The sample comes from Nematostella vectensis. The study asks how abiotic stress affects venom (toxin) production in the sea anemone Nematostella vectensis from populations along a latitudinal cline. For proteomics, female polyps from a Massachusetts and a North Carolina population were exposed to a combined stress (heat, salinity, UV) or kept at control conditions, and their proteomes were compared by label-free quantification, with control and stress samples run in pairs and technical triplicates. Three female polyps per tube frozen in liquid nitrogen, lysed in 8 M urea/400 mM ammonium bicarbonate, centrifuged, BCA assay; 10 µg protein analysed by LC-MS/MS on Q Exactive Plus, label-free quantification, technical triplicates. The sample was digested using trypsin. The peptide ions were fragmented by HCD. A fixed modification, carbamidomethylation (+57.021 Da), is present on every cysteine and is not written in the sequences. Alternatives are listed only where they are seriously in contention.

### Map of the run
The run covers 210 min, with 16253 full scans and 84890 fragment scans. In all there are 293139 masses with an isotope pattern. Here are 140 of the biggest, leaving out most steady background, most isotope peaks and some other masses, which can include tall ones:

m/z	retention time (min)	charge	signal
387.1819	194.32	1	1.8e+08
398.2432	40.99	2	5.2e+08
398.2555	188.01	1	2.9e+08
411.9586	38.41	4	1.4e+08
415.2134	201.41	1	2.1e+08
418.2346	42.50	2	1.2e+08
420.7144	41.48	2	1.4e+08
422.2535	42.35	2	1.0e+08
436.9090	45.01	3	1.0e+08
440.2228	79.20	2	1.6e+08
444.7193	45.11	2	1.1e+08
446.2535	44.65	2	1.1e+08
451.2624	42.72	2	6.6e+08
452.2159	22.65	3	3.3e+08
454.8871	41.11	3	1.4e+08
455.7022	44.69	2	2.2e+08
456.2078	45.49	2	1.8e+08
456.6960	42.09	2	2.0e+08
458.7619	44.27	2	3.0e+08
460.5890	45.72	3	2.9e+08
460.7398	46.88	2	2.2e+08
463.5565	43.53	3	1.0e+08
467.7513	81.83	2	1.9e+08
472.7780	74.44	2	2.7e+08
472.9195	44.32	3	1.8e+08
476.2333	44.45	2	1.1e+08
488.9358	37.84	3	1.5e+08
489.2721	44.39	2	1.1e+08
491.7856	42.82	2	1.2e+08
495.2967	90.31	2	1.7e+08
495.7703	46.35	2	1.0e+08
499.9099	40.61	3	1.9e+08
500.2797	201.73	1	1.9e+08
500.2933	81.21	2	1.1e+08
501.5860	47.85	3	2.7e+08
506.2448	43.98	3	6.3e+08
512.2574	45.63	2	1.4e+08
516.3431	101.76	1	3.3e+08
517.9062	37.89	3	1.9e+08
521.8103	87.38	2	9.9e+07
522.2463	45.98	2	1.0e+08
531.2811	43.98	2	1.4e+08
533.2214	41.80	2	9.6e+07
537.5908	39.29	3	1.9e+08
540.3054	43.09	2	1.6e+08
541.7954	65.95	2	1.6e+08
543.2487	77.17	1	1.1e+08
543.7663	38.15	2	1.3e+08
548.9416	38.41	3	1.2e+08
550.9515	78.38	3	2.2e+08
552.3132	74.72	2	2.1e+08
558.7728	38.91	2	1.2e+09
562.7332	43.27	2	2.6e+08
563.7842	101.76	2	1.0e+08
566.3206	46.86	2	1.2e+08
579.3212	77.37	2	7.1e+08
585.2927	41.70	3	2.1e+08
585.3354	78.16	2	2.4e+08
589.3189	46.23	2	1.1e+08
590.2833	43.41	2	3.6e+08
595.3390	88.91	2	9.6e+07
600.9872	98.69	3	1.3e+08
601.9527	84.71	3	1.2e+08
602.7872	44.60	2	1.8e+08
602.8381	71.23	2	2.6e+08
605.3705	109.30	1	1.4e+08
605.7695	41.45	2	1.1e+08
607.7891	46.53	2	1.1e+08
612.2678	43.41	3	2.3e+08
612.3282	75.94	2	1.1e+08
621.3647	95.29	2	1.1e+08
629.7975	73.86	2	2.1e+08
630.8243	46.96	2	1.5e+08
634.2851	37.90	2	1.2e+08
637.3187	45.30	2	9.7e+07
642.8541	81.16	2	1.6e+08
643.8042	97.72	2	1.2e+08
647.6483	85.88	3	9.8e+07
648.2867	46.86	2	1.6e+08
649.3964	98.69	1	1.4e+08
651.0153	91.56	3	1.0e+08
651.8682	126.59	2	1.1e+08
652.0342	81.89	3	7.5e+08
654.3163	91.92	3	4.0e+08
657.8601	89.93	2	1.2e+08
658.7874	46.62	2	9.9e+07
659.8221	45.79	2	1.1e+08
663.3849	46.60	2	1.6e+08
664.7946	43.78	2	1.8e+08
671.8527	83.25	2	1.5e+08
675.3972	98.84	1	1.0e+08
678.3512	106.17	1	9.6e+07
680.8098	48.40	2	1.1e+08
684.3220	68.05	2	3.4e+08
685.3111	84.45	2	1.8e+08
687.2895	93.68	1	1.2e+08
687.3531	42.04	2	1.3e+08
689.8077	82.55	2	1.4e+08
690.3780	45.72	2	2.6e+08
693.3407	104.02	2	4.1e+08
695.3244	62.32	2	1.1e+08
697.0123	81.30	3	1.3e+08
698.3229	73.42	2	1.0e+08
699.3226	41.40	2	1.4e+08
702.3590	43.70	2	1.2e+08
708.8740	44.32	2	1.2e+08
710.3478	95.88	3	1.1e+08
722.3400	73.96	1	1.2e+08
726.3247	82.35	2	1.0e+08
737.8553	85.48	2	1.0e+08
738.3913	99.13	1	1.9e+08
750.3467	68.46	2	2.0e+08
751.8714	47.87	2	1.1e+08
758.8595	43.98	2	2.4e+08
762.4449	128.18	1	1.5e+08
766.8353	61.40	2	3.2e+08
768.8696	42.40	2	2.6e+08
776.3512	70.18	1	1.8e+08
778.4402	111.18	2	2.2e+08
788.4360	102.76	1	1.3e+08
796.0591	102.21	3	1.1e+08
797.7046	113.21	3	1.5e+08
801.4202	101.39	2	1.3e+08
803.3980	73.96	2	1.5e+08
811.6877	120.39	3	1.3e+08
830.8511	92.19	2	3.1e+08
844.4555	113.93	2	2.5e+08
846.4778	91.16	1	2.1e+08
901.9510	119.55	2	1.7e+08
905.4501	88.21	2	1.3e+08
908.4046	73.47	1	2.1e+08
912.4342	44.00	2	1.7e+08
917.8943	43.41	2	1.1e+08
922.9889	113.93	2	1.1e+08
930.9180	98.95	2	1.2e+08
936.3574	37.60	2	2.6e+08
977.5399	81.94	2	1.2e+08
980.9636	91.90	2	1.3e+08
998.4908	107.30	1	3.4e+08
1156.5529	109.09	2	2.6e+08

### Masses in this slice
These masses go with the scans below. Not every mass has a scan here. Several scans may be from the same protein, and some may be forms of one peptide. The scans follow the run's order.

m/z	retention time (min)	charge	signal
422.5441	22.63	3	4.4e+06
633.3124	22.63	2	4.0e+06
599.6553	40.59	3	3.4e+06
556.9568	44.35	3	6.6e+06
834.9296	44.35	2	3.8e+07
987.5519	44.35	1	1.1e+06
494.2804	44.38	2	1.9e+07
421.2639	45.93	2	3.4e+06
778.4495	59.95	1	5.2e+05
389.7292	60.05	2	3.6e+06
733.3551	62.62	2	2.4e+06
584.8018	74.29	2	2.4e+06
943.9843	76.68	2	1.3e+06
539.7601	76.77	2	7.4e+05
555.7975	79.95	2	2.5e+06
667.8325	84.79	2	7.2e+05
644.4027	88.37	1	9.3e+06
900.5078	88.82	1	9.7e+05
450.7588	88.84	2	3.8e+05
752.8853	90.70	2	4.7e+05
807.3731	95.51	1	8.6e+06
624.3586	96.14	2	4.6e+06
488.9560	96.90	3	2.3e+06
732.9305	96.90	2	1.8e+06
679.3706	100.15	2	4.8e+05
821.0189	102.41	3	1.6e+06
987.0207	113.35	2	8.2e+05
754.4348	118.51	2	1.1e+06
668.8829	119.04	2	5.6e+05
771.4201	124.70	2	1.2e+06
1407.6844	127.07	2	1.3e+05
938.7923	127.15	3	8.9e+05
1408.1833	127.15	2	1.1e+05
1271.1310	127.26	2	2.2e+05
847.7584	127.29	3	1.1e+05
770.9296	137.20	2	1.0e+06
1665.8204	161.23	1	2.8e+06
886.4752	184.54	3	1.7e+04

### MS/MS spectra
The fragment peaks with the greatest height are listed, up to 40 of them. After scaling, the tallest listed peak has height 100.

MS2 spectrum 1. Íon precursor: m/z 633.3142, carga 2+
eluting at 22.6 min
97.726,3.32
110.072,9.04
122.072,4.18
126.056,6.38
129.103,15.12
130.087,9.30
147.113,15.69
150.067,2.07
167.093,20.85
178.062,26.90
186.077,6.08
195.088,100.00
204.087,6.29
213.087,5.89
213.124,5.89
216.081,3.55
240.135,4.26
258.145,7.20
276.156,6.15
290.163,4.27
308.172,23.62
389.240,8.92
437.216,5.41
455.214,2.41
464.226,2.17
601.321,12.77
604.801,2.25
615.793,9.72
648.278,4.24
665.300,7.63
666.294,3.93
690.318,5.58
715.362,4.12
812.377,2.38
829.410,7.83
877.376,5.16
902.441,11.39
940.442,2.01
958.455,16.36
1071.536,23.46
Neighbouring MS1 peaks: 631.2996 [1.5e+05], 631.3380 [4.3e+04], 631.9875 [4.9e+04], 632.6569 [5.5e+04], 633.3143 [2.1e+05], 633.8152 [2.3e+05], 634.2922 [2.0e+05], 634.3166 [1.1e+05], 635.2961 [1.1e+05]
Fragment assignments: 110.072 (immonium H), 129.103 (y1-H2O), 130.087 (y1-NH3), 147.113 (y1), 167.093 (a2), 195.088 (b2), 213.087 (int. PD), 258.145 (y2-H2O), 276.156 (y2), 290.163 (b3-H2O), 308.172 (b3), 389.240 (y3), 437.216 (b4), 455.214 (int. PDLE), 601.321 (y5), 604.801 (y10++), 648.278 (b6-NH3), 665.300 (b6), 715.362 (y6), 812.377 (y7-NH3), 829.410 (y7), 877.376 (b8), 940.442 (y8-H2O), 958.455 (y8), 1071.536 (y9)
Assignment: GHLENNPDLEK
How sure: 99%
Runners-up: none in contention

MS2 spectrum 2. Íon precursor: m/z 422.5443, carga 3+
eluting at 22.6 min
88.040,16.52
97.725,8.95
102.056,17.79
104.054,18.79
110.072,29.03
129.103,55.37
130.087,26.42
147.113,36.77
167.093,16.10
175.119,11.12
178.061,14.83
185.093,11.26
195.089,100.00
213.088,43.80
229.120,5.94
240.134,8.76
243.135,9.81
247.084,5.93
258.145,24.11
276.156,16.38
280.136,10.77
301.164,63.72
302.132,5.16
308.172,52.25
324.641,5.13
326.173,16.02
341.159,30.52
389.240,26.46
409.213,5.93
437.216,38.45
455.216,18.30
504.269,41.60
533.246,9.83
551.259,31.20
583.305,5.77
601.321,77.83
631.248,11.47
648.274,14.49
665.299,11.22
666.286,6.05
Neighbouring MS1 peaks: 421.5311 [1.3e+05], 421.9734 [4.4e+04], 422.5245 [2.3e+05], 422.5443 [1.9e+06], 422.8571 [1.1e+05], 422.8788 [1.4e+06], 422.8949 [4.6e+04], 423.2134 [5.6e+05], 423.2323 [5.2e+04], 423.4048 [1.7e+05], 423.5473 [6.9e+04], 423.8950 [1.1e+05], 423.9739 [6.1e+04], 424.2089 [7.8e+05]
The same neutral mass as scan 1, in a different charge state and at about the same time. Recurring here: scan 1's b2, b3, b4, b6, y1, y2, y3 and y5.
Fragment assignments: 88.040 (immonium D), 102.056 (immonium E), 110.072 (immonium H), 129.103 (y1-H2O), 130.087 (y1-NH3), 147.113 (y1), 167.093 (a2), 185.093 (int. PD-CO), 195.089 (b2), 213.088 (int. PD), 229.120 (int. DL), 243.135 (int. LE), 258.145 (y2-H2O), 276.156 (y2), 301.164 (y5++), 308.172 (b3), 324.641 (b6-NH3++), 326.173 (int. PDL), 389.240 (y3), 437.216 (b4), 455.216 (int. PDLE), 504.269 (y4), 533.246 (b5-H2O), 551.259 (b5), 583.305 (y5-H2O), 601.321 (y5), 648.274 (b6-NH3), 665.299 (b6)
Assignment: GHLENNPDLEK
How sure: 99%
Runners-up: none in contention

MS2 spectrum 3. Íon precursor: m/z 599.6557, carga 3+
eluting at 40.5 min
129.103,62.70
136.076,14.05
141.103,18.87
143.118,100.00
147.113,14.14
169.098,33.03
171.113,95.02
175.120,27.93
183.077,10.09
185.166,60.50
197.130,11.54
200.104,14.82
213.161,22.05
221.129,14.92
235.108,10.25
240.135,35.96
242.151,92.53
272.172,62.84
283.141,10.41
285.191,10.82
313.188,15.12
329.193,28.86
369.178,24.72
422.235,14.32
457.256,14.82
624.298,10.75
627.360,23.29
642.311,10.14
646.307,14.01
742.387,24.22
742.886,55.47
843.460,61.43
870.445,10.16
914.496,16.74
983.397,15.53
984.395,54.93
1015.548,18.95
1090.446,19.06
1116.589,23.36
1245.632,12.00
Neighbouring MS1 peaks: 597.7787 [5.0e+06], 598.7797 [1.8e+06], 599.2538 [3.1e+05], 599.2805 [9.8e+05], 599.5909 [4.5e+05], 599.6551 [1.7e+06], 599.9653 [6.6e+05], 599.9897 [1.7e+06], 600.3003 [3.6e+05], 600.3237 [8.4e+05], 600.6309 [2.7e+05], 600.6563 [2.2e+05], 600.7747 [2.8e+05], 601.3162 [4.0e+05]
Fragment assignments: 129.103 (y1-H2O), 141.103 (int. AP-CO), 143.118 (a2), 147.113 (y1), 169.098 (int. AP), 171.113 (b2), 240.135 (int. AAP), 242.151 (b3), 285.191 (a4), 313.188 (b4), 369.178 (int. PAAE), 422.235 (y8++), 742.886 (y15++), 843.460 (y8), 914.496 (y9), 1015.548 (y10), 1116.589 (y11), 1245.632 (y12)
Assignment: AVAAPAAETTAPAAAEEKK
How sure: 99%
Runners-up: none in contention

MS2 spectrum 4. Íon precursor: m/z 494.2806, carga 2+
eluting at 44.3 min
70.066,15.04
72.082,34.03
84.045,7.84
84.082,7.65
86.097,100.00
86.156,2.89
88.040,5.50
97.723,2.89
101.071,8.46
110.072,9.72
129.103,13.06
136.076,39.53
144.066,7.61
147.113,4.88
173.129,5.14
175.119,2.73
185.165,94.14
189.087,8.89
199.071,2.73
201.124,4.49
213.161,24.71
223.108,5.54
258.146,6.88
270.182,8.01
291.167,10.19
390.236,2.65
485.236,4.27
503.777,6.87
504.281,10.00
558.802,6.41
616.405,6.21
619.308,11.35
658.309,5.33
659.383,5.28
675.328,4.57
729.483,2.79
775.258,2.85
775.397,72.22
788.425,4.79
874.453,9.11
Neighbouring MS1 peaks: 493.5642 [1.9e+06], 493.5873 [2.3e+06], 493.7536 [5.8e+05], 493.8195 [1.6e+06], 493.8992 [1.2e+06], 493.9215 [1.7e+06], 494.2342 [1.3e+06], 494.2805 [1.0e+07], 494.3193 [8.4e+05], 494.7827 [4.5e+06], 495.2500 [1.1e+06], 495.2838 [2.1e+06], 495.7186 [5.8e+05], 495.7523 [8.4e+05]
Fragment assignments: 72.082 (immonium V), 84.082 (immonium K-NH3), 86.097 (immonium L/I), 88.040 (immonium D), 129.103 (y1-H2O), 147.113 (y1), 185.165 (a2), 213.161 (b2), 270.182 (b3), 291.167 (y3), 390.236 (y4), 504.281 (y5), 619.308 (y6), 775.397 (y8)
Assignment: LVGVDNVGSK
How sure: 99%
Runners-up: none in contention

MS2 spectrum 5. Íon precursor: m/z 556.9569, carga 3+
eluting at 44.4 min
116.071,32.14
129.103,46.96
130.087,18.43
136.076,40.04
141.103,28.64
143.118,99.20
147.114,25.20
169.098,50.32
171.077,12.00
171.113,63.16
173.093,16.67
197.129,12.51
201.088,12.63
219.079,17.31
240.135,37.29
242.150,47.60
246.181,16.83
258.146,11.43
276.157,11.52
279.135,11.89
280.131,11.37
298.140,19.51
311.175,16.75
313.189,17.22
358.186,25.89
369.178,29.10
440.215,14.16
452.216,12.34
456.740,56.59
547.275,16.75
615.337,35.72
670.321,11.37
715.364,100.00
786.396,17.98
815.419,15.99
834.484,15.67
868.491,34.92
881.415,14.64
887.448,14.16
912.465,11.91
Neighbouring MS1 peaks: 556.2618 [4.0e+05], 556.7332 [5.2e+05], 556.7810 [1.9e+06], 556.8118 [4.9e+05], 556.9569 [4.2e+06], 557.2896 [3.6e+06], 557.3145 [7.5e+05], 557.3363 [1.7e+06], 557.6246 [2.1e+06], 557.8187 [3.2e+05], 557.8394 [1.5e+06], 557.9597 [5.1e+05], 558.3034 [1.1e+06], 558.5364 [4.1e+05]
Compared with scan 3, this peptide measures about 128.10 Da lighter. The peaks in common include scan 3's b2, b3, b4 and y1. Shifted by that mass, divided by the ion's charge: that scan's y8 to 715.364 (y7 here), y8++ to 358.186 (y7++ here), y9 to 786.396 (y8 here), y10 to 887.448 (y9 here).
Fragment assignments: 129.103 (y1-H2O), 130.087 (y1-NH3), 141.103 (int. AP-CO), 143.118 (a2), 147.114 (y1), 169.098 (int. AP), 171.113 (b2), 173.093 (int. TA), 201.088 (int. AE), 240.135 (int. AAP), 242.150 (b3), 258.146 (y2-H2O), 276.157 (y2), 311.175 (int. AAPA), 313.189 (b4), 358.186 (y7++), 369.178 (int. PAAE), 440.215 (int. PAAAE), 547.275 (y5), 670.321 (y14-NH3++), 715.364 (y7), 786.396 (y8), 887.448 (y9)
Assignment: AVAAPAAETTAPAAAEEK
How sure: 99%
Runners-up: none in contention

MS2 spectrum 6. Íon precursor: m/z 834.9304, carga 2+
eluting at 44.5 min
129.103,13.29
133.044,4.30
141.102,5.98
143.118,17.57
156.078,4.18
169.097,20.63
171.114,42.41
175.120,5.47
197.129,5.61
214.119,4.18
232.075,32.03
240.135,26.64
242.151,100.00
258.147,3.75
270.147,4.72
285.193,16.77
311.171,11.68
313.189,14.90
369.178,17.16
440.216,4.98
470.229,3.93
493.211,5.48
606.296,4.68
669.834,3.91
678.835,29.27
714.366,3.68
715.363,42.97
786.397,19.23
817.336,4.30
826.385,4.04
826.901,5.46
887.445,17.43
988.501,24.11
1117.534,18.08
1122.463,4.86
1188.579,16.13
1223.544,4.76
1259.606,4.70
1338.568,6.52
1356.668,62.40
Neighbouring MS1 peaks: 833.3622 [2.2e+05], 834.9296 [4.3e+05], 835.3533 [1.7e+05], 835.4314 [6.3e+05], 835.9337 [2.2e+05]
The same neutral mass as scan 5, in a different charge state and at about the same time. The peaks in common include scan 5's b2, b3, b4, y7, y8 and y9.
Fragment assignments: 129.103 (y1-H2O), 141.102 (int. AP-CO), 143.118 (a2), 169.097 (int. AP), 171.114 (b2), 214.119 (int. AAA), 240.135 (int. AAP), 242.151 (b3), 258.147 (y2-H2O), 270.147 (int. TAP), 285.193 (a4), 311.171 (int. AAPA), 313.189 (b4), 369.178 (int. PAAE), 440.216 (int. PAAAE), 470.229 (int. PAAET), 669.834 (y14-H2O++), 678.835 (y14++), 714.366 (y15++), 715.363 (y7), 786.397 (y8), 887.445 (y9), 988.501 (y10), 1117.534 (y11), 1188.579 (y12), 1259.606 (y13), 1356.668 (y14)
Assignment: AVAAPAAETTAPAAAEEK
How sure: 99%
Runners-up: none in contention

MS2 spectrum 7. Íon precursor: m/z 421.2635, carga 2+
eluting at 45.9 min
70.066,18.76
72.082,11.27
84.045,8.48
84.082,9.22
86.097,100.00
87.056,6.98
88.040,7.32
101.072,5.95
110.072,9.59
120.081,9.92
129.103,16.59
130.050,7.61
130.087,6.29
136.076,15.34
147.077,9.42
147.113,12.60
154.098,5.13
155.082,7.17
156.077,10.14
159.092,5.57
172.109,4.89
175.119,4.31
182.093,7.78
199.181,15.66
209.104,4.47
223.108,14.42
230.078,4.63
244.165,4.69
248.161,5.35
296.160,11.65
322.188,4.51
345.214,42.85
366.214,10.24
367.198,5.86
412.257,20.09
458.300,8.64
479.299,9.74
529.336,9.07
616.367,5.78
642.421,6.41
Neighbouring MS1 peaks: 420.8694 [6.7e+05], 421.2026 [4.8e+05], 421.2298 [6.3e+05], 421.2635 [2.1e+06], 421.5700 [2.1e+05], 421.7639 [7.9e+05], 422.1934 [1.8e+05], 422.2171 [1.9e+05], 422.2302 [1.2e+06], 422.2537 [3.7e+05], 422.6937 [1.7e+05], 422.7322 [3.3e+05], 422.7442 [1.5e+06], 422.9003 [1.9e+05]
Fragment assignments: 70.066 (immonium P), 84.045 (immonium Q-NH3), 84.082 (immonium K-NH3), 86.097 (immonium L/I), 101.072 (a1), 129.103 (y1-H2O), 130.087 (y1-NH3), 147.113 (y1), 172.109 (a2), 182.093 (b2-H2O), 248.161 (y2), 296.160 (b3-NH3), 345.214 (y3), 366.214 (b4-H2O), 367.198 (b4-NH3), 412.257 (precursor-H2O++), 458.300 (y4), 479.299 (b5-H2O), 529.336 (y5), 642.421 (y6)
Assignment: QALAIPTK
How sure: 99%
Runners-up: none in contention

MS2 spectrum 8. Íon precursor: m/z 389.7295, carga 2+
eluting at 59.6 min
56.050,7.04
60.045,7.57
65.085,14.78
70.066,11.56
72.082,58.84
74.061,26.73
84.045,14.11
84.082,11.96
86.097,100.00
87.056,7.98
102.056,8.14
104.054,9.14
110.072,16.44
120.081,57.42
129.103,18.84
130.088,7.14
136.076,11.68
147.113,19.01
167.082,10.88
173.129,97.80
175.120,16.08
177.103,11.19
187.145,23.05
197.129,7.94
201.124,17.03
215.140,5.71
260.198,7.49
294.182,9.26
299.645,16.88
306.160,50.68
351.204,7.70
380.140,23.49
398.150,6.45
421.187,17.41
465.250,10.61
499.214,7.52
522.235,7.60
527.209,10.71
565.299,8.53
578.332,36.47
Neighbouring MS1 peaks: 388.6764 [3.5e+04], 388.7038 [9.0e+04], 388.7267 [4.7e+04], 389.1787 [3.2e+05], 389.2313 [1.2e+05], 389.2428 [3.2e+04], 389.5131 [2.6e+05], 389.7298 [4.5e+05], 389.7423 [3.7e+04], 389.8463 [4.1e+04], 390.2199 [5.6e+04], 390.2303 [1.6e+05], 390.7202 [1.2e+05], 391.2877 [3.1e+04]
Fragment assignments: 60.045 (a1), 84.082 (immonium K-NH3), 86.097 (immonium L/I), 87.056 (immonium N), 120.081 (immonium F), 129.103 (y1-H2O), 130.088 (y1-NH3), 147.113 (y1), 173.129 (a2), 201.124 (b2), 294.182 (y2), 351.204 (y3), 465.250 (y4), 578.332 (y5)
Assignment: SIINGFK
How sure: 99%
Runners-up: none in contention

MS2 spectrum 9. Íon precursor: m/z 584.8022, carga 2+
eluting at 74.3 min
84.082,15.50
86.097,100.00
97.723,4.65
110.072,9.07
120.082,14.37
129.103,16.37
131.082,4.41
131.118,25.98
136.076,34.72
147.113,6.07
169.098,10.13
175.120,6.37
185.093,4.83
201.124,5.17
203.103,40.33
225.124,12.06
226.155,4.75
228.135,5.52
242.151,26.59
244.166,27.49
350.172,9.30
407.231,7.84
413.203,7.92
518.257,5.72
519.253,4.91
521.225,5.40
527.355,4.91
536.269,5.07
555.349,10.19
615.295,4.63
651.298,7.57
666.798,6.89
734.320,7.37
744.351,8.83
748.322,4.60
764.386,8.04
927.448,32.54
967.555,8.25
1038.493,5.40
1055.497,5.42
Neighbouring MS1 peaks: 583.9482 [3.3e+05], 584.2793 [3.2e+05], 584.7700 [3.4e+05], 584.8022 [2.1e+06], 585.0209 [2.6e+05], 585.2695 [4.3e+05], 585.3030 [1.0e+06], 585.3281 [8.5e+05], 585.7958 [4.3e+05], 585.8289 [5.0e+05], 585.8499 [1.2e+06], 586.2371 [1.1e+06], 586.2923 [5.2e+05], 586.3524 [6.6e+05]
Fragment assignments: 84.082 (immonium K-NH3), 86.097 (immonium L/I), 129.103 (y1-H2O), 136.076 (immonium Y), 147.113 (y1), 225.124 (b2-NH3), 226.155 (y2-H2O), 242.151 (b2), 244.166 (y2), 407.231 (y3), 518.257 (y4-H2O), 519.253 (y4-NH3), 521.225 (int. YLDE), 536.269 (y4), 651.298 (y5), 744.351 (b6-H2O), 764.386 (y6), 927.448 (y7), 1038.493 (y8-NH3), 1055.497 (y8)
Assignment: IQYLDEYPK
How sure: 99%
Runners-up: none in contention

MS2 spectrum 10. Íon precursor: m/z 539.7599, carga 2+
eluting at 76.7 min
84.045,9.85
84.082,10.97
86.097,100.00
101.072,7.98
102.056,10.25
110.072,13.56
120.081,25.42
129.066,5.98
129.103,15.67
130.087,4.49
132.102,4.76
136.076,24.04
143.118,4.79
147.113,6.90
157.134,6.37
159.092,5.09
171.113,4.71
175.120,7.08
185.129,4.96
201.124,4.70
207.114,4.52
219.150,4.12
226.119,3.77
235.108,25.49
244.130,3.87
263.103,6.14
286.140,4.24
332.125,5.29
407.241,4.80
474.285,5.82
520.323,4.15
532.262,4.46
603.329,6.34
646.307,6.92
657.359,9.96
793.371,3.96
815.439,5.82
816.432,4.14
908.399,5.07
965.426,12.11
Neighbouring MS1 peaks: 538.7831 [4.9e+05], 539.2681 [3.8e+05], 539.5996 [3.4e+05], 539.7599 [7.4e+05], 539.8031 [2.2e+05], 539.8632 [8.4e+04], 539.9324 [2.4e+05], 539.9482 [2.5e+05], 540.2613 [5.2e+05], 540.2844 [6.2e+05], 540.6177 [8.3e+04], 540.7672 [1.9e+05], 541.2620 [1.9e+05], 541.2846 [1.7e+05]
Fragment assignments: 86.097 (immonium L/I), 120.081 (immonium F), 143.118 (a2), 159.092 (immonium W), 171.113 (b2), 175.120 (y1), 235.108 (int. DF-CO), 263.103 (int. DF), 286.140 (b3), 532.262 (y4), 646.307 (y5), 793.371 (y6), 908.399 (y7), 965.426 (y8)
Assignment: IGDFNGWNR
How sure: 95%
Runners-up: none in contention

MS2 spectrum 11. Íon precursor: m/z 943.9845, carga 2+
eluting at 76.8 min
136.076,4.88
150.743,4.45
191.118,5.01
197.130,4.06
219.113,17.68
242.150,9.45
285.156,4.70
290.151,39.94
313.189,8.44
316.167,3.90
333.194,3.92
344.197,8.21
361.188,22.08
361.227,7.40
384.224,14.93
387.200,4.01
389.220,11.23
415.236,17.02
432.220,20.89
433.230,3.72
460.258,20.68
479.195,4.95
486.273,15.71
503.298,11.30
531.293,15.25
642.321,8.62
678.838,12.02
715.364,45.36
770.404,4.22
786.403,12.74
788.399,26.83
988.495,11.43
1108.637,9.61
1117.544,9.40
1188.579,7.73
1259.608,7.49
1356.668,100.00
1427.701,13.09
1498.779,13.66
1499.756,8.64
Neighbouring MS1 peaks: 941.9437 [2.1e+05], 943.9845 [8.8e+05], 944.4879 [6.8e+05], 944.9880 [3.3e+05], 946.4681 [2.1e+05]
Relative to scan 5, this peptide measures about 218.11 Da heavier. Shared peaks include scan 5's y7 and y8. Shifted by that mass: that scan's b2 to 389.220 (b4 here), b3 to 460.258 (b5 here), b4 to 531.293 (b6 here).
Fragment assignments: 191.118 (a2), 219.113 (b2), 242.150 (int. AVA), 290.151 (b3), 313.189 (int. AVAA), 361.227 (a4), 389.220 (b4), 460.258 (b5), 503.298 (a6), 531.293 (b6), 678.838 (y14++), 715.364 (y7), 786.403 (y8), 988.495 (y10), 1117.544 (y11), 1188.579 (y12), 1259.608 (y13), 1356.668 (y14), 1427.701 (y15)
Assignment: AFAVAAPAAETTAPAAAEEK
How sure: 99%
Runners-up: none in contention

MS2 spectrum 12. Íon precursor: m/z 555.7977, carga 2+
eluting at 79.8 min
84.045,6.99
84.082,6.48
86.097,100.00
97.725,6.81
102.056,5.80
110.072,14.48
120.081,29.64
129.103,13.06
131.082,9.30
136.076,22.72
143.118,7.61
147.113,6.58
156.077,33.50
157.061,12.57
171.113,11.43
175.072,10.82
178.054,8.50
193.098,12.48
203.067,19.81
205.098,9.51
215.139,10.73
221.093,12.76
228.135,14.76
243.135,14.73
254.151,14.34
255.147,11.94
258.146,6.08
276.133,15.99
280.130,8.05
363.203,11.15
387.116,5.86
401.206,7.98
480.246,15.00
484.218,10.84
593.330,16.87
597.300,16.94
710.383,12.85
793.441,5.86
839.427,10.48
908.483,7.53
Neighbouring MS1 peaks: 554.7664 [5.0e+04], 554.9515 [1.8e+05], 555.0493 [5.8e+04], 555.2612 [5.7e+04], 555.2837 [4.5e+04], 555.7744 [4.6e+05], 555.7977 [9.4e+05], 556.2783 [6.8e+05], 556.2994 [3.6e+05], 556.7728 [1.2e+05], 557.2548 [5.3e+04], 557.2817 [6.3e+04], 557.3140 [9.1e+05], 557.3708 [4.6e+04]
Fragment assignments: 84.045 (immonium E-H2O), 86.097 (immonium L/I), 102.056 (immonium E), 110.072 (immonium H), 131.082 (a2), 156.077 (y1), 215.139 (int. TI), 228.135 (int. IN), 243.135 (int. IE), 254.151 (b3-H2O), 255.147 (y2), 401.206 (b4), 484.218 (y4), 597.300 (y5), 710.383 (y6), 839.427 (y7)
Assignment: GTIEIINDVH
How sure: 99%
Runners-up: none in contention

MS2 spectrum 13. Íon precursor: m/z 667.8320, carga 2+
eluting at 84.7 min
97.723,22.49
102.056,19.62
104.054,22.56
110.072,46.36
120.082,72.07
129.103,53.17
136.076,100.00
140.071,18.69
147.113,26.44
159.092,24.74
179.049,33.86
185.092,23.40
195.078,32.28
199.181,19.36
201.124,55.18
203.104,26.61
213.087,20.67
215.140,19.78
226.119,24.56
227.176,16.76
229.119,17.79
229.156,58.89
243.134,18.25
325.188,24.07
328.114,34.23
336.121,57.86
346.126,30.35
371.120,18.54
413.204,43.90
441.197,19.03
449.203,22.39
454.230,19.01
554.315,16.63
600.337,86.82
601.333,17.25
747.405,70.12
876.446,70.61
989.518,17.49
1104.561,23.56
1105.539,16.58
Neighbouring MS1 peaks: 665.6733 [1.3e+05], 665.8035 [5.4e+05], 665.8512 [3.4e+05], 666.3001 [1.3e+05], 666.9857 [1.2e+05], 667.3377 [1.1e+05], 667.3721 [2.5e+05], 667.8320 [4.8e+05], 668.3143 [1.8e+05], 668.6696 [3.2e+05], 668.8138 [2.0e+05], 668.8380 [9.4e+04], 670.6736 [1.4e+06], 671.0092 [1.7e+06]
Fragment assignments: 102.056 (a1), 120.082 (immonium F), 129.103 (y1-H2O), 147.113 (y1), 203.104 (a2), 213.087 (b2-H2O), 325.188 (int. PQV), 328.114 (b3-H2O), 346.126 (b3), 441.197 (b4-H2O), 454.230 (int. PQVE), 600.337 (y5), 747.405 (y6), 876.446 (y7), 1104.561 (y9)
Assignment: ETDIEFPQVEK
How sure: 99%
Runners-up: none in contention

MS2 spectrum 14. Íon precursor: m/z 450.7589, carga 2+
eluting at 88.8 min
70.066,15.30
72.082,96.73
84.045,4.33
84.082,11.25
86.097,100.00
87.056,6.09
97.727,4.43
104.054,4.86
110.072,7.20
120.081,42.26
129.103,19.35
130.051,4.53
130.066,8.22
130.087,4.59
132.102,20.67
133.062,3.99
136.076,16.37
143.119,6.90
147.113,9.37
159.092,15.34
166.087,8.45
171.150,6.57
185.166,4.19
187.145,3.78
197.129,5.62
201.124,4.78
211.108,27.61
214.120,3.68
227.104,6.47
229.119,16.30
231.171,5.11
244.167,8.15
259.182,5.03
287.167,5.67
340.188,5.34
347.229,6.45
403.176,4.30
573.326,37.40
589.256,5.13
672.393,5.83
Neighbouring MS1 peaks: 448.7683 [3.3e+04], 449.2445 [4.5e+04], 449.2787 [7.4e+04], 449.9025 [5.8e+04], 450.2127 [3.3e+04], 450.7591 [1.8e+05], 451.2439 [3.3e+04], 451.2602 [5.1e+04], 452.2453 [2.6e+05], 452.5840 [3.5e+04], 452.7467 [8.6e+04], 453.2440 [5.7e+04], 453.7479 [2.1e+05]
Fragment assignments: 70.066 (immonium P), 72.082 (immonium V), 84.045 (immonium E-H2O), 84.082 (immonium K-NH3), 86.097 (immonium L/I), 129.103 (y1-H2O), 130.051 (b1), 130.087 (y1-NH3), 147.113 (y1), 197.129 (int. VP), 201.124 (a2), 211.108 (b2-H2O), 227.104 (int. PE), 229.119 (b2), 287.167 (y5++), 340.188 (int. PEL), 347.229 (y3), 573.326 (y5), 672.393 (y6)
Assignment: [Acetyl]-SVVPELSK
How sure: 98%
Runners-up: none in contention

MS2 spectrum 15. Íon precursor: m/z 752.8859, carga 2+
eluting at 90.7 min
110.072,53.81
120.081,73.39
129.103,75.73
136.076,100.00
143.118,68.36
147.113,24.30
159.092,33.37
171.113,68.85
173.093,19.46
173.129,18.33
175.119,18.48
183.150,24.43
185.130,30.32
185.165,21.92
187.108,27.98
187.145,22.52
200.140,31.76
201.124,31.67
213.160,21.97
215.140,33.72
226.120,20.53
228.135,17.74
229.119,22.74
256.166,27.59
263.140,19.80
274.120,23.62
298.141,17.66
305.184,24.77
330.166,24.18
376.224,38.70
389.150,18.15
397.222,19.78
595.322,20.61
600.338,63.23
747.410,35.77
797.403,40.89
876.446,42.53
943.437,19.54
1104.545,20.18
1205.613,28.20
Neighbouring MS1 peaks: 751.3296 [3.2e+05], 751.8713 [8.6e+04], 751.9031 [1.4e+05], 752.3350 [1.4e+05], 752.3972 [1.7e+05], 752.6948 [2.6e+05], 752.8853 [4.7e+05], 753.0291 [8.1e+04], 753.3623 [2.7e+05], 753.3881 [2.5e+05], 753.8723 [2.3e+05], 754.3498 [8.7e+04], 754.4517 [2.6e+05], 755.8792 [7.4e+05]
Relative to scan 13, the neutral mass is about 170.11 Da heavier. Shared peaks include that scan's y1, y5, y6, y7 and y9.
Fragment assignments: 120.081 (immonium F), 129.103 (y1-H2O), 143.118 (a2), 147.113 (y1), 171.113 (b2), 330.166 (int. VET), 600.338 (y5), 747.410 (y6), 876.446 (y7), 1104.545 (y9), 1205.613 (y10)
Assignment: AVETDIEFPQVEK
How sure: 99%
Runners-up: none in contention

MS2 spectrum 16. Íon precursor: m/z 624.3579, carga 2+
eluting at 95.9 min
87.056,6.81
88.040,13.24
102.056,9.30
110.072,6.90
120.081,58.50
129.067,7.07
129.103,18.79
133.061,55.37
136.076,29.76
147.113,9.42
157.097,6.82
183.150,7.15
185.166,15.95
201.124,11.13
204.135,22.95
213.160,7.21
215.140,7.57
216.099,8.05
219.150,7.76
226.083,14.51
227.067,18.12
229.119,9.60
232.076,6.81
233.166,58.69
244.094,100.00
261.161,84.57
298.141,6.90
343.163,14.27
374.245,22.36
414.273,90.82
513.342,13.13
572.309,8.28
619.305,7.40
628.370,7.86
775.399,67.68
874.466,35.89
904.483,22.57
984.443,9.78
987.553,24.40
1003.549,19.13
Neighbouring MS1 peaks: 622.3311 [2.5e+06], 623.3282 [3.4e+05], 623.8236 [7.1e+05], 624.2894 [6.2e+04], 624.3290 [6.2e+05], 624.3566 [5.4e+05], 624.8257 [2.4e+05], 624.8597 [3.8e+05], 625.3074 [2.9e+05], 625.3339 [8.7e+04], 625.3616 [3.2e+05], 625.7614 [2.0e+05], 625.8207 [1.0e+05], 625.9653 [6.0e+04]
Against scan 4, the neutral mass is about 260.15 Da heavier. Recurring here: scan 4's y1, y6 and y8.
Fragment assignments: 87.056 (immonium N), 88.040 (immonium D), 120.081 (immonium F), 129.103 (y1-H2O), 147.113 (y1), 233.166 (a2), 261.161 (b2), 374.245 (b3), 619.305 (y6), 775.399 (y8), 874.466 (y9), 987.553 (y10)
Assignment: LFLVGVDNVGSK
How sure: 90%
Runners-up: none in contention

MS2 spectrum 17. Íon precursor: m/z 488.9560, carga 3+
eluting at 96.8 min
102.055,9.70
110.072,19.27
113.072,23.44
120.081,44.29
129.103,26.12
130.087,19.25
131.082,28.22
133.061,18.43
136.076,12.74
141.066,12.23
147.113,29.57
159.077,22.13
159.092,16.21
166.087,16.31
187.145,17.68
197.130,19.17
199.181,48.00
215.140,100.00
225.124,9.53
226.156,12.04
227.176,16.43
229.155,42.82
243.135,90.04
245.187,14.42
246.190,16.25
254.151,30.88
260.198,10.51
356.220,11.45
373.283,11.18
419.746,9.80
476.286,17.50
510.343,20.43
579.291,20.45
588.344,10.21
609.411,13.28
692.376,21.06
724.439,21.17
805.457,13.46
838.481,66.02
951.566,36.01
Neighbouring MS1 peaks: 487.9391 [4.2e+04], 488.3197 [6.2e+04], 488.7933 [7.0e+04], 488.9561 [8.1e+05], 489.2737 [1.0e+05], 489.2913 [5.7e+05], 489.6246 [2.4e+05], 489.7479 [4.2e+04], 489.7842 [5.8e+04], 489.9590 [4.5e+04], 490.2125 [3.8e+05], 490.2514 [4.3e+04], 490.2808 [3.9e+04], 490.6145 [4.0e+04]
Relative to scan 12, this peptide measures about 354.27 Da heavier. Moved by the same mass: that scan's y1 to 510.343 (y4 here), y2 to 609.411 (y5 here), y4 to 838.481 (y7 here), y5 to 951.566 (y8 here).
Fragment assignments: 102.055 (immonium E), 110.072 (immonium H), 129.103 (y1-H2O), 130.087 (y1-NH3), 131.082 (a2), 141.066 (b2-H2O), 147.113 (y1), 159.077 (b2), 187.145 (y3++), 254.151 (b3-H2O), 260.198 (y2), 356.220 (int. IEI), 373.283 (y3), 419.746 (y7++), 476.286 (y8++), 510.343 (y4), 588.344 (y10-H2O++), 609.411 (y5), 724.439 (y6), 838.481 (y7), 951.566 (y8)
Assignment: GTIEIINDVHLIK
How sure: 99%
Runners-up: none in contention

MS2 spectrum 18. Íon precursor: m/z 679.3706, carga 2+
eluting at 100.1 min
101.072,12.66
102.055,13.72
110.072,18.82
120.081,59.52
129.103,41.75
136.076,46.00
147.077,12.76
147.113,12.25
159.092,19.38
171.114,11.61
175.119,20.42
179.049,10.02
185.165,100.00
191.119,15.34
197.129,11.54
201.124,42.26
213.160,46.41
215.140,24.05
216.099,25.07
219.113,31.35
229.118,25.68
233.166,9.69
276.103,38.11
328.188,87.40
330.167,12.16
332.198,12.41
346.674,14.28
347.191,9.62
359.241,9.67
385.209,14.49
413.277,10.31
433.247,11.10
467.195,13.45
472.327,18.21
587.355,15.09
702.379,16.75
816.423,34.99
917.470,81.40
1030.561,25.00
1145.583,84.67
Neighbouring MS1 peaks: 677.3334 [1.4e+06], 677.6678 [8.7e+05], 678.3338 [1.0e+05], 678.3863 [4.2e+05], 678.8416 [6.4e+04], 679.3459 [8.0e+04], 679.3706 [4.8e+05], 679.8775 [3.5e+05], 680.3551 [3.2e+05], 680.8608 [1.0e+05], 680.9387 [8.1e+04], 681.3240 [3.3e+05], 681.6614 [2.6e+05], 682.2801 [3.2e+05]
Fragment assignments: 175.119 (y1), 185.165 (a2), 197.129 (int. IT-H2O), 201.124 (int. LD-CO), 213.160 (b2), 215.140 (int. IT), 216.099 (int. TN), 229.118 (int. LD), 328.188 (b3), 330.167 (int. DIT), 359.241 (y3), 472.327 (y4), 587.355 (y5), 702.379 (y6), 816.423 (y7), 917.470 (y8), 1030.561 (y9), 1145.583 (y10)
Assignment: VLDITNDDILAR
How sure: 90%
Runners-up: none in contention

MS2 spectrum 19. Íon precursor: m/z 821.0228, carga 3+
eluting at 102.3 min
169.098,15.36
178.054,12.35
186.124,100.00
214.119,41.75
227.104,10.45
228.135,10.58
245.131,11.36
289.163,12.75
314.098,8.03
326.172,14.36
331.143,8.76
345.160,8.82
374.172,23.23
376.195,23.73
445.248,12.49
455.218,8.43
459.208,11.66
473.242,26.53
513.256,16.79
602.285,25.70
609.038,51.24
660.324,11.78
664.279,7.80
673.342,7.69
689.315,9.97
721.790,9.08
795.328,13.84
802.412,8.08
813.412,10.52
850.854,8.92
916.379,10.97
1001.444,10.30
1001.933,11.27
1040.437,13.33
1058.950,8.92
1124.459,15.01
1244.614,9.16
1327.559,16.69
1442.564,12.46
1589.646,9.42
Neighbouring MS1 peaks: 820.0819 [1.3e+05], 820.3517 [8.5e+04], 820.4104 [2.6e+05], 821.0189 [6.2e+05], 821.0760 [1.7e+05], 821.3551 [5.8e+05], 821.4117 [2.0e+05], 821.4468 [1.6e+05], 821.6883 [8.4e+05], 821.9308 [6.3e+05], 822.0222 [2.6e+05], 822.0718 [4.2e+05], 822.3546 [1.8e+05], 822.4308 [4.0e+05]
Fragment assignments: 186.124 (a2), 214.119 (b2), 228.135 (int. LN), 289.163 (y3), 345.160 (b3), 376.195 (y4), 513.256 (y5), 660.324 (y6), 664.279 (y12++), 721.790 (y13++), 795.328 (y14++), 850.854 (y15-NH3++), 916.379 (y16++), 1001.444 (y18++), 1040.437 (y9), 1058.950 (y19++), 1124.459 (y20++), 1327.559 (y12), 1442.564 (y13), 1589.646 (y14)
Assignment: NVMDGLNQFDGTEGCYFHSGGR
How sure: 99%
Runners-up: none in contention

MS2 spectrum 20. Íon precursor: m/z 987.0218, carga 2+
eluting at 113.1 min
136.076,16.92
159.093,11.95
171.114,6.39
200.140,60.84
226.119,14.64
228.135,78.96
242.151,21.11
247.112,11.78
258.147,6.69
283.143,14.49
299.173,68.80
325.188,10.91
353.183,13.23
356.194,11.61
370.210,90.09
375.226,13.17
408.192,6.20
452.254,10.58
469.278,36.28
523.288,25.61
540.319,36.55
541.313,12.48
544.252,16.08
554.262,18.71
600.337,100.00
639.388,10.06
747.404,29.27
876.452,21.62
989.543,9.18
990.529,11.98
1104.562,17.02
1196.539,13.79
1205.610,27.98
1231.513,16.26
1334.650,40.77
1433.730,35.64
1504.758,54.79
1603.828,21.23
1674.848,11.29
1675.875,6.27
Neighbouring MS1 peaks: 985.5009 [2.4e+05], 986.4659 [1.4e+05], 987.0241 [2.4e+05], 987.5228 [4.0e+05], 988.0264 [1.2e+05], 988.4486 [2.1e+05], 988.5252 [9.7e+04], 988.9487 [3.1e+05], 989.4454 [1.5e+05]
Compared with scan 15, the neutral mass is about 468.27 Da heavier. The peaks in common include that scan's y5, y6, y7, y9 and y10. Shifted by that mass: scan 15's b2 to 639.388 (b7 here).
Fragment assignments: 171.114 (int. AV), 200.140 (a2), 226.119 (int. PQ), 228.135 (b2), 242.151 (int. AAV), 258.147 (y2-H2O), 299.173 (b3), 325.188 (int. PQV), 353.183 (b4-NH3), 370.210 (b4), 375.226 (y3), 452.254 (b5-NH3), 469.278 (b5), 523.288 (b6-NH3), 540.319 (b6), 600.337 (y5), 639.388 (b7), 747.404 (y6), 876.452 (y7), 989.543 (y8), 1104.562 (y9), 1205.610 (y10), 1334.650 (y11), 1433.730 (y12), 1504.758 (y13), 1603.828 (y14)
Assignment: NIAAVAVETDIEFPQVEK
How sure: 99%
Runners-up: none in contention

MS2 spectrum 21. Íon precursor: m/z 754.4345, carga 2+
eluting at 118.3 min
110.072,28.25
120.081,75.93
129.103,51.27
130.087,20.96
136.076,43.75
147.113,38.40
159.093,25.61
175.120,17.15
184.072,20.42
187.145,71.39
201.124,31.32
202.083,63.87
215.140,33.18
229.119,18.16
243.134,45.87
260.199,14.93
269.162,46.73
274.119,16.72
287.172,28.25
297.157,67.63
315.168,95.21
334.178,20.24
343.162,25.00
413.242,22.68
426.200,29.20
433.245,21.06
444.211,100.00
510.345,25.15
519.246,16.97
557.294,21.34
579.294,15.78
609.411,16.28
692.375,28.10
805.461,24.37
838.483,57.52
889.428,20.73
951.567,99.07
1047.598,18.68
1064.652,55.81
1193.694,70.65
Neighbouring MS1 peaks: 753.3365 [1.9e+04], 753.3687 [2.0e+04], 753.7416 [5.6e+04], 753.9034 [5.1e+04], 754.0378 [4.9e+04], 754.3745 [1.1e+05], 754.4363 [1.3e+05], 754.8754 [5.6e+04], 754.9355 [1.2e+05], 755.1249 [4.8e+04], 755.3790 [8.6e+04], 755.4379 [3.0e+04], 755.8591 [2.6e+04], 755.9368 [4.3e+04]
Relative to scan 17, this peptide measures about 43.01 Da heavier. The peaks in common include scan 17's y1, y2, y4, y5, y7 and y8. Shifted by that mass: that scan's b2 to 202.083.
Fragment assignments: 110.072 (immonium H), 129.103 (y1-H2O), 130.087 (y1-NH3), 147.113 (y1), 184.072 (b2-H2O), 187.145 (int. TI-CO), 202.083 (b2), 215.140 (int. TI), 243.134 (int. IE), 260.199 (y2), 287.172 (a3), 297.157 (b3-H2O), 315.168 (b3), 343.162 (int. IND), 426.200 (b4-H2O), 444.211 (b4), 510.345 (y4), 557.294 (b5), 609.411 (y5), 838.483 (y7), 951.567 (y8), 1064.652 (y9), 1193.694 (y10)
Assignment: [Carbamyl]-GTIEIINDVHLIK
How sure: 85%
Runners-up: something else (confidence 15%)

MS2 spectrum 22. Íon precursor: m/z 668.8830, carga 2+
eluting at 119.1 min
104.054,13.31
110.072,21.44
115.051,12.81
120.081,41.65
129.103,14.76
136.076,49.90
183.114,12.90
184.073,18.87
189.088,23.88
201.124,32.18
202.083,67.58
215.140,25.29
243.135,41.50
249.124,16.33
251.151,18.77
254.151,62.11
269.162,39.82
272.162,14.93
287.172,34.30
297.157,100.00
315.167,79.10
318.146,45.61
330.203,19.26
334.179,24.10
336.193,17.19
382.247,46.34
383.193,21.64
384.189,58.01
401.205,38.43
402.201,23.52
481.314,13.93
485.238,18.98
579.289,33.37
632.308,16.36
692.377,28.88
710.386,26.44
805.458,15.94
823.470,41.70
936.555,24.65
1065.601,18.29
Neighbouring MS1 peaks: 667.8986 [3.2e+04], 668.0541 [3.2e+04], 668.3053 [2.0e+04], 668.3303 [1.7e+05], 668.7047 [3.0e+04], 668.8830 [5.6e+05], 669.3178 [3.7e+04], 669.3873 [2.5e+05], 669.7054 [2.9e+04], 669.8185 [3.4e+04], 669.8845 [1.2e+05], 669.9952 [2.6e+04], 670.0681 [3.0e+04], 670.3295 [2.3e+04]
Against scan 17, the neutral mass is about 128.09 Da lighter. Shifted by that mass: scan 17's y4 to 382.247 (y3 here), y5 to 481.314 (y4 here), y7 to 710.386 (y6 here), y8 to 823.470 (y7 here).
Fragment assignments: 110.072 (immonium H), 254.151 (b3-H2O), 272.162 (b3), 382.247 (y3), 383.193 (b4-H2O), 401.205 (b4), 481.314 (y4), 692.377 (y6-H2O), 710.386 (y6), 805.458 (y7-H2O), 823.470 (y7), 936.555 (y8), 1065.601 (y9)
Assignment: GTIEIINDVHLI
How sure: 90%
Runners-up: GTIEIINDVLHI (confidence 5%)
Two adjacent residues could be the other way round.

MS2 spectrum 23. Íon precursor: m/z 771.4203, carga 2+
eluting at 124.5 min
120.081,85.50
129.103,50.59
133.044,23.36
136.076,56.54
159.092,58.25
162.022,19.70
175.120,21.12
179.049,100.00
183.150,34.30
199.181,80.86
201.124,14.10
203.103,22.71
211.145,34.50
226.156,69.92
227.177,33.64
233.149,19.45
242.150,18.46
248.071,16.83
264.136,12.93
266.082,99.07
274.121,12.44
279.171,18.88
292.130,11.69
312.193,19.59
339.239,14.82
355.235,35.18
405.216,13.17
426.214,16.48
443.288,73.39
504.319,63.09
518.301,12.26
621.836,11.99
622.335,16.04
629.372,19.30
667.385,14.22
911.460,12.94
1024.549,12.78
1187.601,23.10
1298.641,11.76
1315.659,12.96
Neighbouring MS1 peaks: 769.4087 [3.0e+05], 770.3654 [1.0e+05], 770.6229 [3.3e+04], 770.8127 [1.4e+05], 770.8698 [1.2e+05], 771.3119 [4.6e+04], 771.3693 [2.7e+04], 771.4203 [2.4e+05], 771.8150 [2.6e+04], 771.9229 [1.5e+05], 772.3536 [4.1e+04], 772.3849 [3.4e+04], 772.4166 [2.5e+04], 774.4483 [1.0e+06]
Fragment assignments: 120.081 (immonium F), 136.076 (immonium Y), 199.181 (a2), 227.177 (b2), 279.171 (y2), 339.239 (int. PKL), 355.235 (b3), 405.216 (int. IQY), 504.319 (y4), 518.301 (b4), 667.385 (y5), 911.460 (y7), 1024.549 (y8), 1187.601 (y9), 1298.641 (y10-NH3), 1315.659 (y10)
Assignment: IIQYLDEYPKLF
How sure: 99%
Runners-up: none in contention

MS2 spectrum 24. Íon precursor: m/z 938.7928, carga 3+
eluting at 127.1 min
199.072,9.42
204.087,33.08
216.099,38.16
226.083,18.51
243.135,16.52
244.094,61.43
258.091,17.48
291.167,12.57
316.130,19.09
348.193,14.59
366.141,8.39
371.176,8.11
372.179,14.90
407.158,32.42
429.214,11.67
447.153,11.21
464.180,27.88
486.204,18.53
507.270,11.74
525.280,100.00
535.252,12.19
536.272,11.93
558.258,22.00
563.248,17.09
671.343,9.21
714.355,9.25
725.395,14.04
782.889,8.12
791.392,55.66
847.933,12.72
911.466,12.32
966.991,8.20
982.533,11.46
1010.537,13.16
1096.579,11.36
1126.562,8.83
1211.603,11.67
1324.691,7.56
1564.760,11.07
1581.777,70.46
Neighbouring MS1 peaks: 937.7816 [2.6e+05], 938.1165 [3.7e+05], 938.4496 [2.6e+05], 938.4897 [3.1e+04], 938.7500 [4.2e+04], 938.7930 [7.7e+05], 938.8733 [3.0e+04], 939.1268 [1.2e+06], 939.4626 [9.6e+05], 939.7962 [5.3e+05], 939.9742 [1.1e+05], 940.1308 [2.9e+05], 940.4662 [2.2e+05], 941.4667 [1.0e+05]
Fragment assignments: 216.099 (a2), 226.083 (b2-H2O), 243.135 (int. EL), 244.094 (b2), 258.091 (int. PC), 291.167 (y3), 316.130 (int. WE), 371.176 (int. IPC), 372.179 (int. ELE), 407.158 (b3), 429.214 (int. WEL), 447.153 (b4-NH3), 464.180 (b4), 486.204 (int. PCLD), 507.270 (y5-H2O), 525.280 (y5), 535.252 (a5), 558.258 (int. WELE), 563.248 (b5), 725.395 (y7), 791.392 (y15++), 847.933 (y16++), 982.533 (y10), 1096.579 (y11), 1126.562 (y20++), 1211.603 (y12), 1324.691 (y13), 1564.760 (y15-NH3), 1581.777 (y15)
Assignment: NEYGVWELEIPCLDNGSLSIPHGSK
How sure: 99%
Runners-up: none in contention

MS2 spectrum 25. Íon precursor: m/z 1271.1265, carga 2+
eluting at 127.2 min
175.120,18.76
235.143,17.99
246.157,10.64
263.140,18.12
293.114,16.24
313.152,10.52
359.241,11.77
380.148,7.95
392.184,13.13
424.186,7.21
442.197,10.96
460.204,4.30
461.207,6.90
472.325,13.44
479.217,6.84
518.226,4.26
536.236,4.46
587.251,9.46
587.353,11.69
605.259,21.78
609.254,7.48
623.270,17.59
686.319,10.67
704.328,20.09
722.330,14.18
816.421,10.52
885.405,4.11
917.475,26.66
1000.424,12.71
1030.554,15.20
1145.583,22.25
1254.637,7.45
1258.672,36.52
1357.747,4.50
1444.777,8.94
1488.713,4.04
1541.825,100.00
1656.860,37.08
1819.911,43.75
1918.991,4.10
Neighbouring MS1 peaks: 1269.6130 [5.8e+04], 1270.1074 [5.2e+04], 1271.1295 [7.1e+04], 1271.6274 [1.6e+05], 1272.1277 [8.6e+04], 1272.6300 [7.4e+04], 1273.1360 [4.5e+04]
Against scan 18, this peptide measures about 1183.51 Da heavier. Recurring here: that scan's y1, y3, y4, y5, y7, y8, y9 and y10.
Fragment assignments: 175.120 (y1), 235.143 (a2), 246.157 (y2), 263.140 (b2), 293.114 (int. YE), 359.241 (y3), 380.148 (int. YES), 392.184 (b3), 461.207 (b4-H2O), 472.325 (y4), 479.217 (b4), 518.226 (b5-H2O), 536.236 (b5), 587.353 (y5), 605.259 (b6-H2O), 623.270 (b6), 704.328 (b7-H2O), 722.330 (b7), 816.421 (y7), 885.405 (b8), 917.475 (y8), 1000.424 (b9), 1030.554 (y9), 1145.583 (y10), 1258.672 (y11), 1357.747 (y12), 1444.777 (y13), 1541.825 (y14), 1656.860 (y15), 1819.911 (y16), 1918.991 (y17)
Assignment: VYESGSVYDPSVLDITNDDILAR
How sure: 99%
Runners-up: none in contention

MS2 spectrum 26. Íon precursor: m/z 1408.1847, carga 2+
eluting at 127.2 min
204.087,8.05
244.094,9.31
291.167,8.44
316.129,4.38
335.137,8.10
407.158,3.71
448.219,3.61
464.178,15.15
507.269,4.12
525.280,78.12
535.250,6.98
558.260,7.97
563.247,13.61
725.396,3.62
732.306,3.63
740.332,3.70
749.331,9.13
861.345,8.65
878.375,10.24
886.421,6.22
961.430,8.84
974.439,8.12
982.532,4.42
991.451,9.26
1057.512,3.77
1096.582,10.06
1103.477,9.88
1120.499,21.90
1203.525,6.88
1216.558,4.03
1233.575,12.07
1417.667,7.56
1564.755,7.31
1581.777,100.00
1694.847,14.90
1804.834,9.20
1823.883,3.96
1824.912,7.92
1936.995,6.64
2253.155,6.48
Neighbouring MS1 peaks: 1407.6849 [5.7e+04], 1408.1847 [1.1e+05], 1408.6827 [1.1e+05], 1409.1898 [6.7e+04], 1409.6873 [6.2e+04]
Fragment assignments: 244.094 (b2), 291.167 (y3), 316.129 (int. WE), 407.158 (b3), 464.178 (b4), 507.269 (y5-H2O), 525.280 (y5), 535.250 (a5), 558.260 (int. WELE), 563.247 (b5), 725.396 (y7), 732.306 (b6-NH3), 749.331 (b6), 861.345 (b7-NH3), 878.375 (b7), 974.439 (b8-NH3), 982.532 (y10), 991.451 (b8), 1096.582 (y11), 1103.477 (b9-NH3), 1120.499 (b9), 1216.558 (b10-NH3), 1233.575 (b10), 1564.755 (y15-NH3), 1581.777 (y15), 1694.847 (y16), 1823.883 (y17), 1936.995 (y18)
Assignment: NEYGVWELEIPCLDNGSLSIPHGSK via the M+1 peak
How sure: 99%
Runners-up: none in contention

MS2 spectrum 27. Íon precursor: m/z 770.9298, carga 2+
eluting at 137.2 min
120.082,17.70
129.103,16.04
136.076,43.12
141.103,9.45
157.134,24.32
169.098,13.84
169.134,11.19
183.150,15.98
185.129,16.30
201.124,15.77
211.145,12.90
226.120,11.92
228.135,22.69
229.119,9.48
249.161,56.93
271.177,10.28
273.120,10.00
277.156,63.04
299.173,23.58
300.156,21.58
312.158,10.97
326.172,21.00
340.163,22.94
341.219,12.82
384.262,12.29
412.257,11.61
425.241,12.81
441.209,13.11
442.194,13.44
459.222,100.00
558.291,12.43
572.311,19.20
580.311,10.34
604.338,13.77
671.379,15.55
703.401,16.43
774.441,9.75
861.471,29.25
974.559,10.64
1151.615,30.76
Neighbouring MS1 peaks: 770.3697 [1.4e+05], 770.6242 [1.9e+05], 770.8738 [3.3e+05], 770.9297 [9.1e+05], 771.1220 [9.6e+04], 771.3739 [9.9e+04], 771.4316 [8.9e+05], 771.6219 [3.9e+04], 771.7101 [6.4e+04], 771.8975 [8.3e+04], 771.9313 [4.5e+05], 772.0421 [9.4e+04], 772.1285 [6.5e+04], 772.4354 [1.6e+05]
Fragment assignments: 120.082 (immonium F), 226.120 (int. PAG), 228.135 (b3), 273.120 (y3-H2O), 326.172 (int. PID), 340.163 (int. PAGN), 341.219 (b4), 384.262 (a5), 412.257 (b5), 425.241 (int. PIDV), 441.209 (y5-H2O), 442.194 (y5-NH3), 459.222 (y5), 558.291 (y6), 572.311 (int. PIDVF), 671.379 (int. PIDVFV)
Assignment: AGVIAPIDVFVPAGNT
How sure: 90%
Runners-up: none in contention

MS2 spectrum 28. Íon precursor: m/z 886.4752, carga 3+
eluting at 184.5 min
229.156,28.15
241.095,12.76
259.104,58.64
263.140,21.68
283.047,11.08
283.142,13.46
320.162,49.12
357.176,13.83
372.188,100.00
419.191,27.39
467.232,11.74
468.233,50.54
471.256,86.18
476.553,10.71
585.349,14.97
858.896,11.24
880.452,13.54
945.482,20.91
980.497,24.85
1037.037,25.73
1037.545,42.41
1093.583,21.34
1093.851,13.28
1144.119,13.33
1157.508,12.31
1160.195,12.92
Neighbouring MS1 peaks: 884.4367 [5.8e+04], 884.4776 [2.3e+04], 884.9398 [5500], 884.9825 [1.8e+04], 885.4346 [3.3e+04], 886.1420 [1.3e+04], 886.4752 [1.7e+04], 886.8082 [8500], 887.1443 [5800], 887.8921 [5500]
Fragment assignments: none made
Assignment: no reliable match

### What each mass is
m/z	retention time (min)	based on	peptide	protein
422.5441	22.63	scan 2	GHLENNPDLEK	60S acidic ribosomal protein P0 (A7SQ36)
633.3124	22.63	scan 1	GHLENNPDLEK	60S acidic ribosomal protein P0 (A7SQ36)
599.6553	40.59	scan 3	AVAAPAAETTAPAAAEEKK	60S acidic ribosomal protein P0 (A7SQ36)
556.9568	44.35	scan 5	AVAAPAAETTAPAAAEEK	60S acidic ribosomal protein P0 (A7SQ36)
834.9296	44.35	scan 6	AVAAPAAETTAPAAAEEK	60S acidic ribosomal protein P0 (A7SQ36)
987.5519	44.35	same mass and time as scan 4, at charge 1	LVGVDNVGSK	60S acidic ribosomal protein P0 (A7SQ36)
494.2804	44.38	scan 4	LVGVDNVGSK	60S acidic ribosomal protein P0 (A7SQ36)
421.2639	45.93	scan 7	QALAIPTK	60S acidic ribosomal protein P0 (A7SQ36)
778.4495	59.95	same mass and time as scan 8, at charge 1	SIINGFK	60S acidic ribosomal protein P0 (A7SQ36)
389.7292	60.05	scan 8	SIINGFK	60S acidic ribosomal protein P0 (A7SQ36)
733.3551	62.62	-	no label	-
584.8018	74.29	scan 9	IQYLDEYPK	60S acidic ribosomal protein P0 (A7SQ36)
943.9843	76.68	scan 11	AFAVAAPAAETTAPAAAEEK	60S acidic ribosomal protein P0 (A7SQ36)
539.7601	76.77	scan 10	IGDFNGWNR	1,4-alpha-glucan branching enzyme (A7S1S6)
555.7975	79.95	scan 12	GTIEIINDVH	60S acidic ribosomal protein P0 (A7SQ36)
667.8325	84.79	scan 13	ETDIEFPQVEK	60S acidic ribosomal protein P0 (A7SQ36)
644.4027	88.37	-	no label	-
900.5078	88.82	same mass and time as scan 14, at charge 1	[Acetyl]-SVVPELSK	1,4-alpha-glucan branching enzyme (A7S1S6)
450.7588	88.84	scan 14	[Acetyl]-SVVPELSK	1,4-alpha-glucan branching enzyme (A7S1S6)
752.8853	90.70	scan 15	AVETDIEFPQVEK	60S acidic ribosomal protein P0 (A7SQ36)
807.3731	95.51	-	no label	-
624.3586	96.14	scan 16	LFLVGVDNVGSK	60S acidic ribosomal protein P0 (A7SQ36)
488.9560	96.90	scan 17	GTIEIINDVHLIK	60S acidic ribosomal protein P0 (A7SQ36)
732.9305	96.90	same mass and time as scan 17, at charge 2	GTIEIINDVHLIK	60S acidic ribosomal protein P0 (A7SQ36)
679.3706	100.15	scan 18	VLDITNDDILAR	60S acidic ribosomal protein P0 (A7SQ36)
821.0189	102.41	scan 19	NVMDGLNQFDGTEGCYFHSGGR	1,4-alpha-glucan branching enzyme (A7S1S6)
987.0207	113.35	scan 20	NIAAVAVETDIEFPQVEK	60S acidic ribosomal protein P0 (A7SQ36)
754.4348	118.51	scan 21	[Carbamyl]-GTIEIINDVHLIK	60S acidic ribosomal protein P0 (A7SQ36)
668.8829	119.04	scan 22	GTIEIINDVHLI	60S acidic ribosomal protein P0 (A7SQ36)
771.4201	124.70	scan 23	IIQYLDEYPKLF	60S acidic ribosomal protein P0 (A7SQ36)
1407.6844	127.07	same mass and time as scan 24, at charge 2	NEYGVWELEIPCLDNGSLSIPHGSK	1,4-alpha-glucan branching enzyme (A7S1S6)
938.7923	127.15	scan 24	NEYGVWELEIPCLDNGSLSIPHGSK	1,4-alpha-glucan branching enzyme (A7S1S6)
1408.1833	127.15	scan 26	NEYGVWELEIPCLDNGSLSIPHGSK via the M+1 peak	1,4-alpha-glucan branching enzyme (A7S1S6)
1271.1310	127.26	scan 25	VYESGSVYDPSVLDITNDDILAR	60S acidic ribosomal protein P0 (A7SQ36)
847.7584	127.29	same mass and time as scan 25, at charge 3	VYESGSVYDPSVLDITNDDILAR	60S acidic ribosomal protein P0 (A7SQ36)
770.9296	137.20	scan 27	AGVIAPIDVFVPAGNT	60S acidic ribosomal protein P0 (A7SQ36)
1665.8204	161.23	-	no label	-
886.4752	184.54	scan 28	no label	-

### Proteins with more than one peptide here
- Scans 1, 2, 3, 4, 5, 6, 7, 8, 9, 11, 12, 13, 15, 16, 17, 18, 20, 21, 22, 23, 25 and 27: 19 peptides of 60S acidic ribosomal protein P0 (NEMVEDRAFT_v1g237425, A7SQ36). These scans cover residues 17-38, 67-77, 113-128, 139-146, 150-162, 192-214, 240-264 and 274-294 of its 313 residues.
- Scans 10, 14, 19, 24 and 26: 4 peptides of 1,4-alpha-glucan branching enzyme (NEMVEDRAFT_v1g165393, A7S1S6). These scans cover residues 2-9, 80-88, 96-120 and 276-297 of its 686 residues.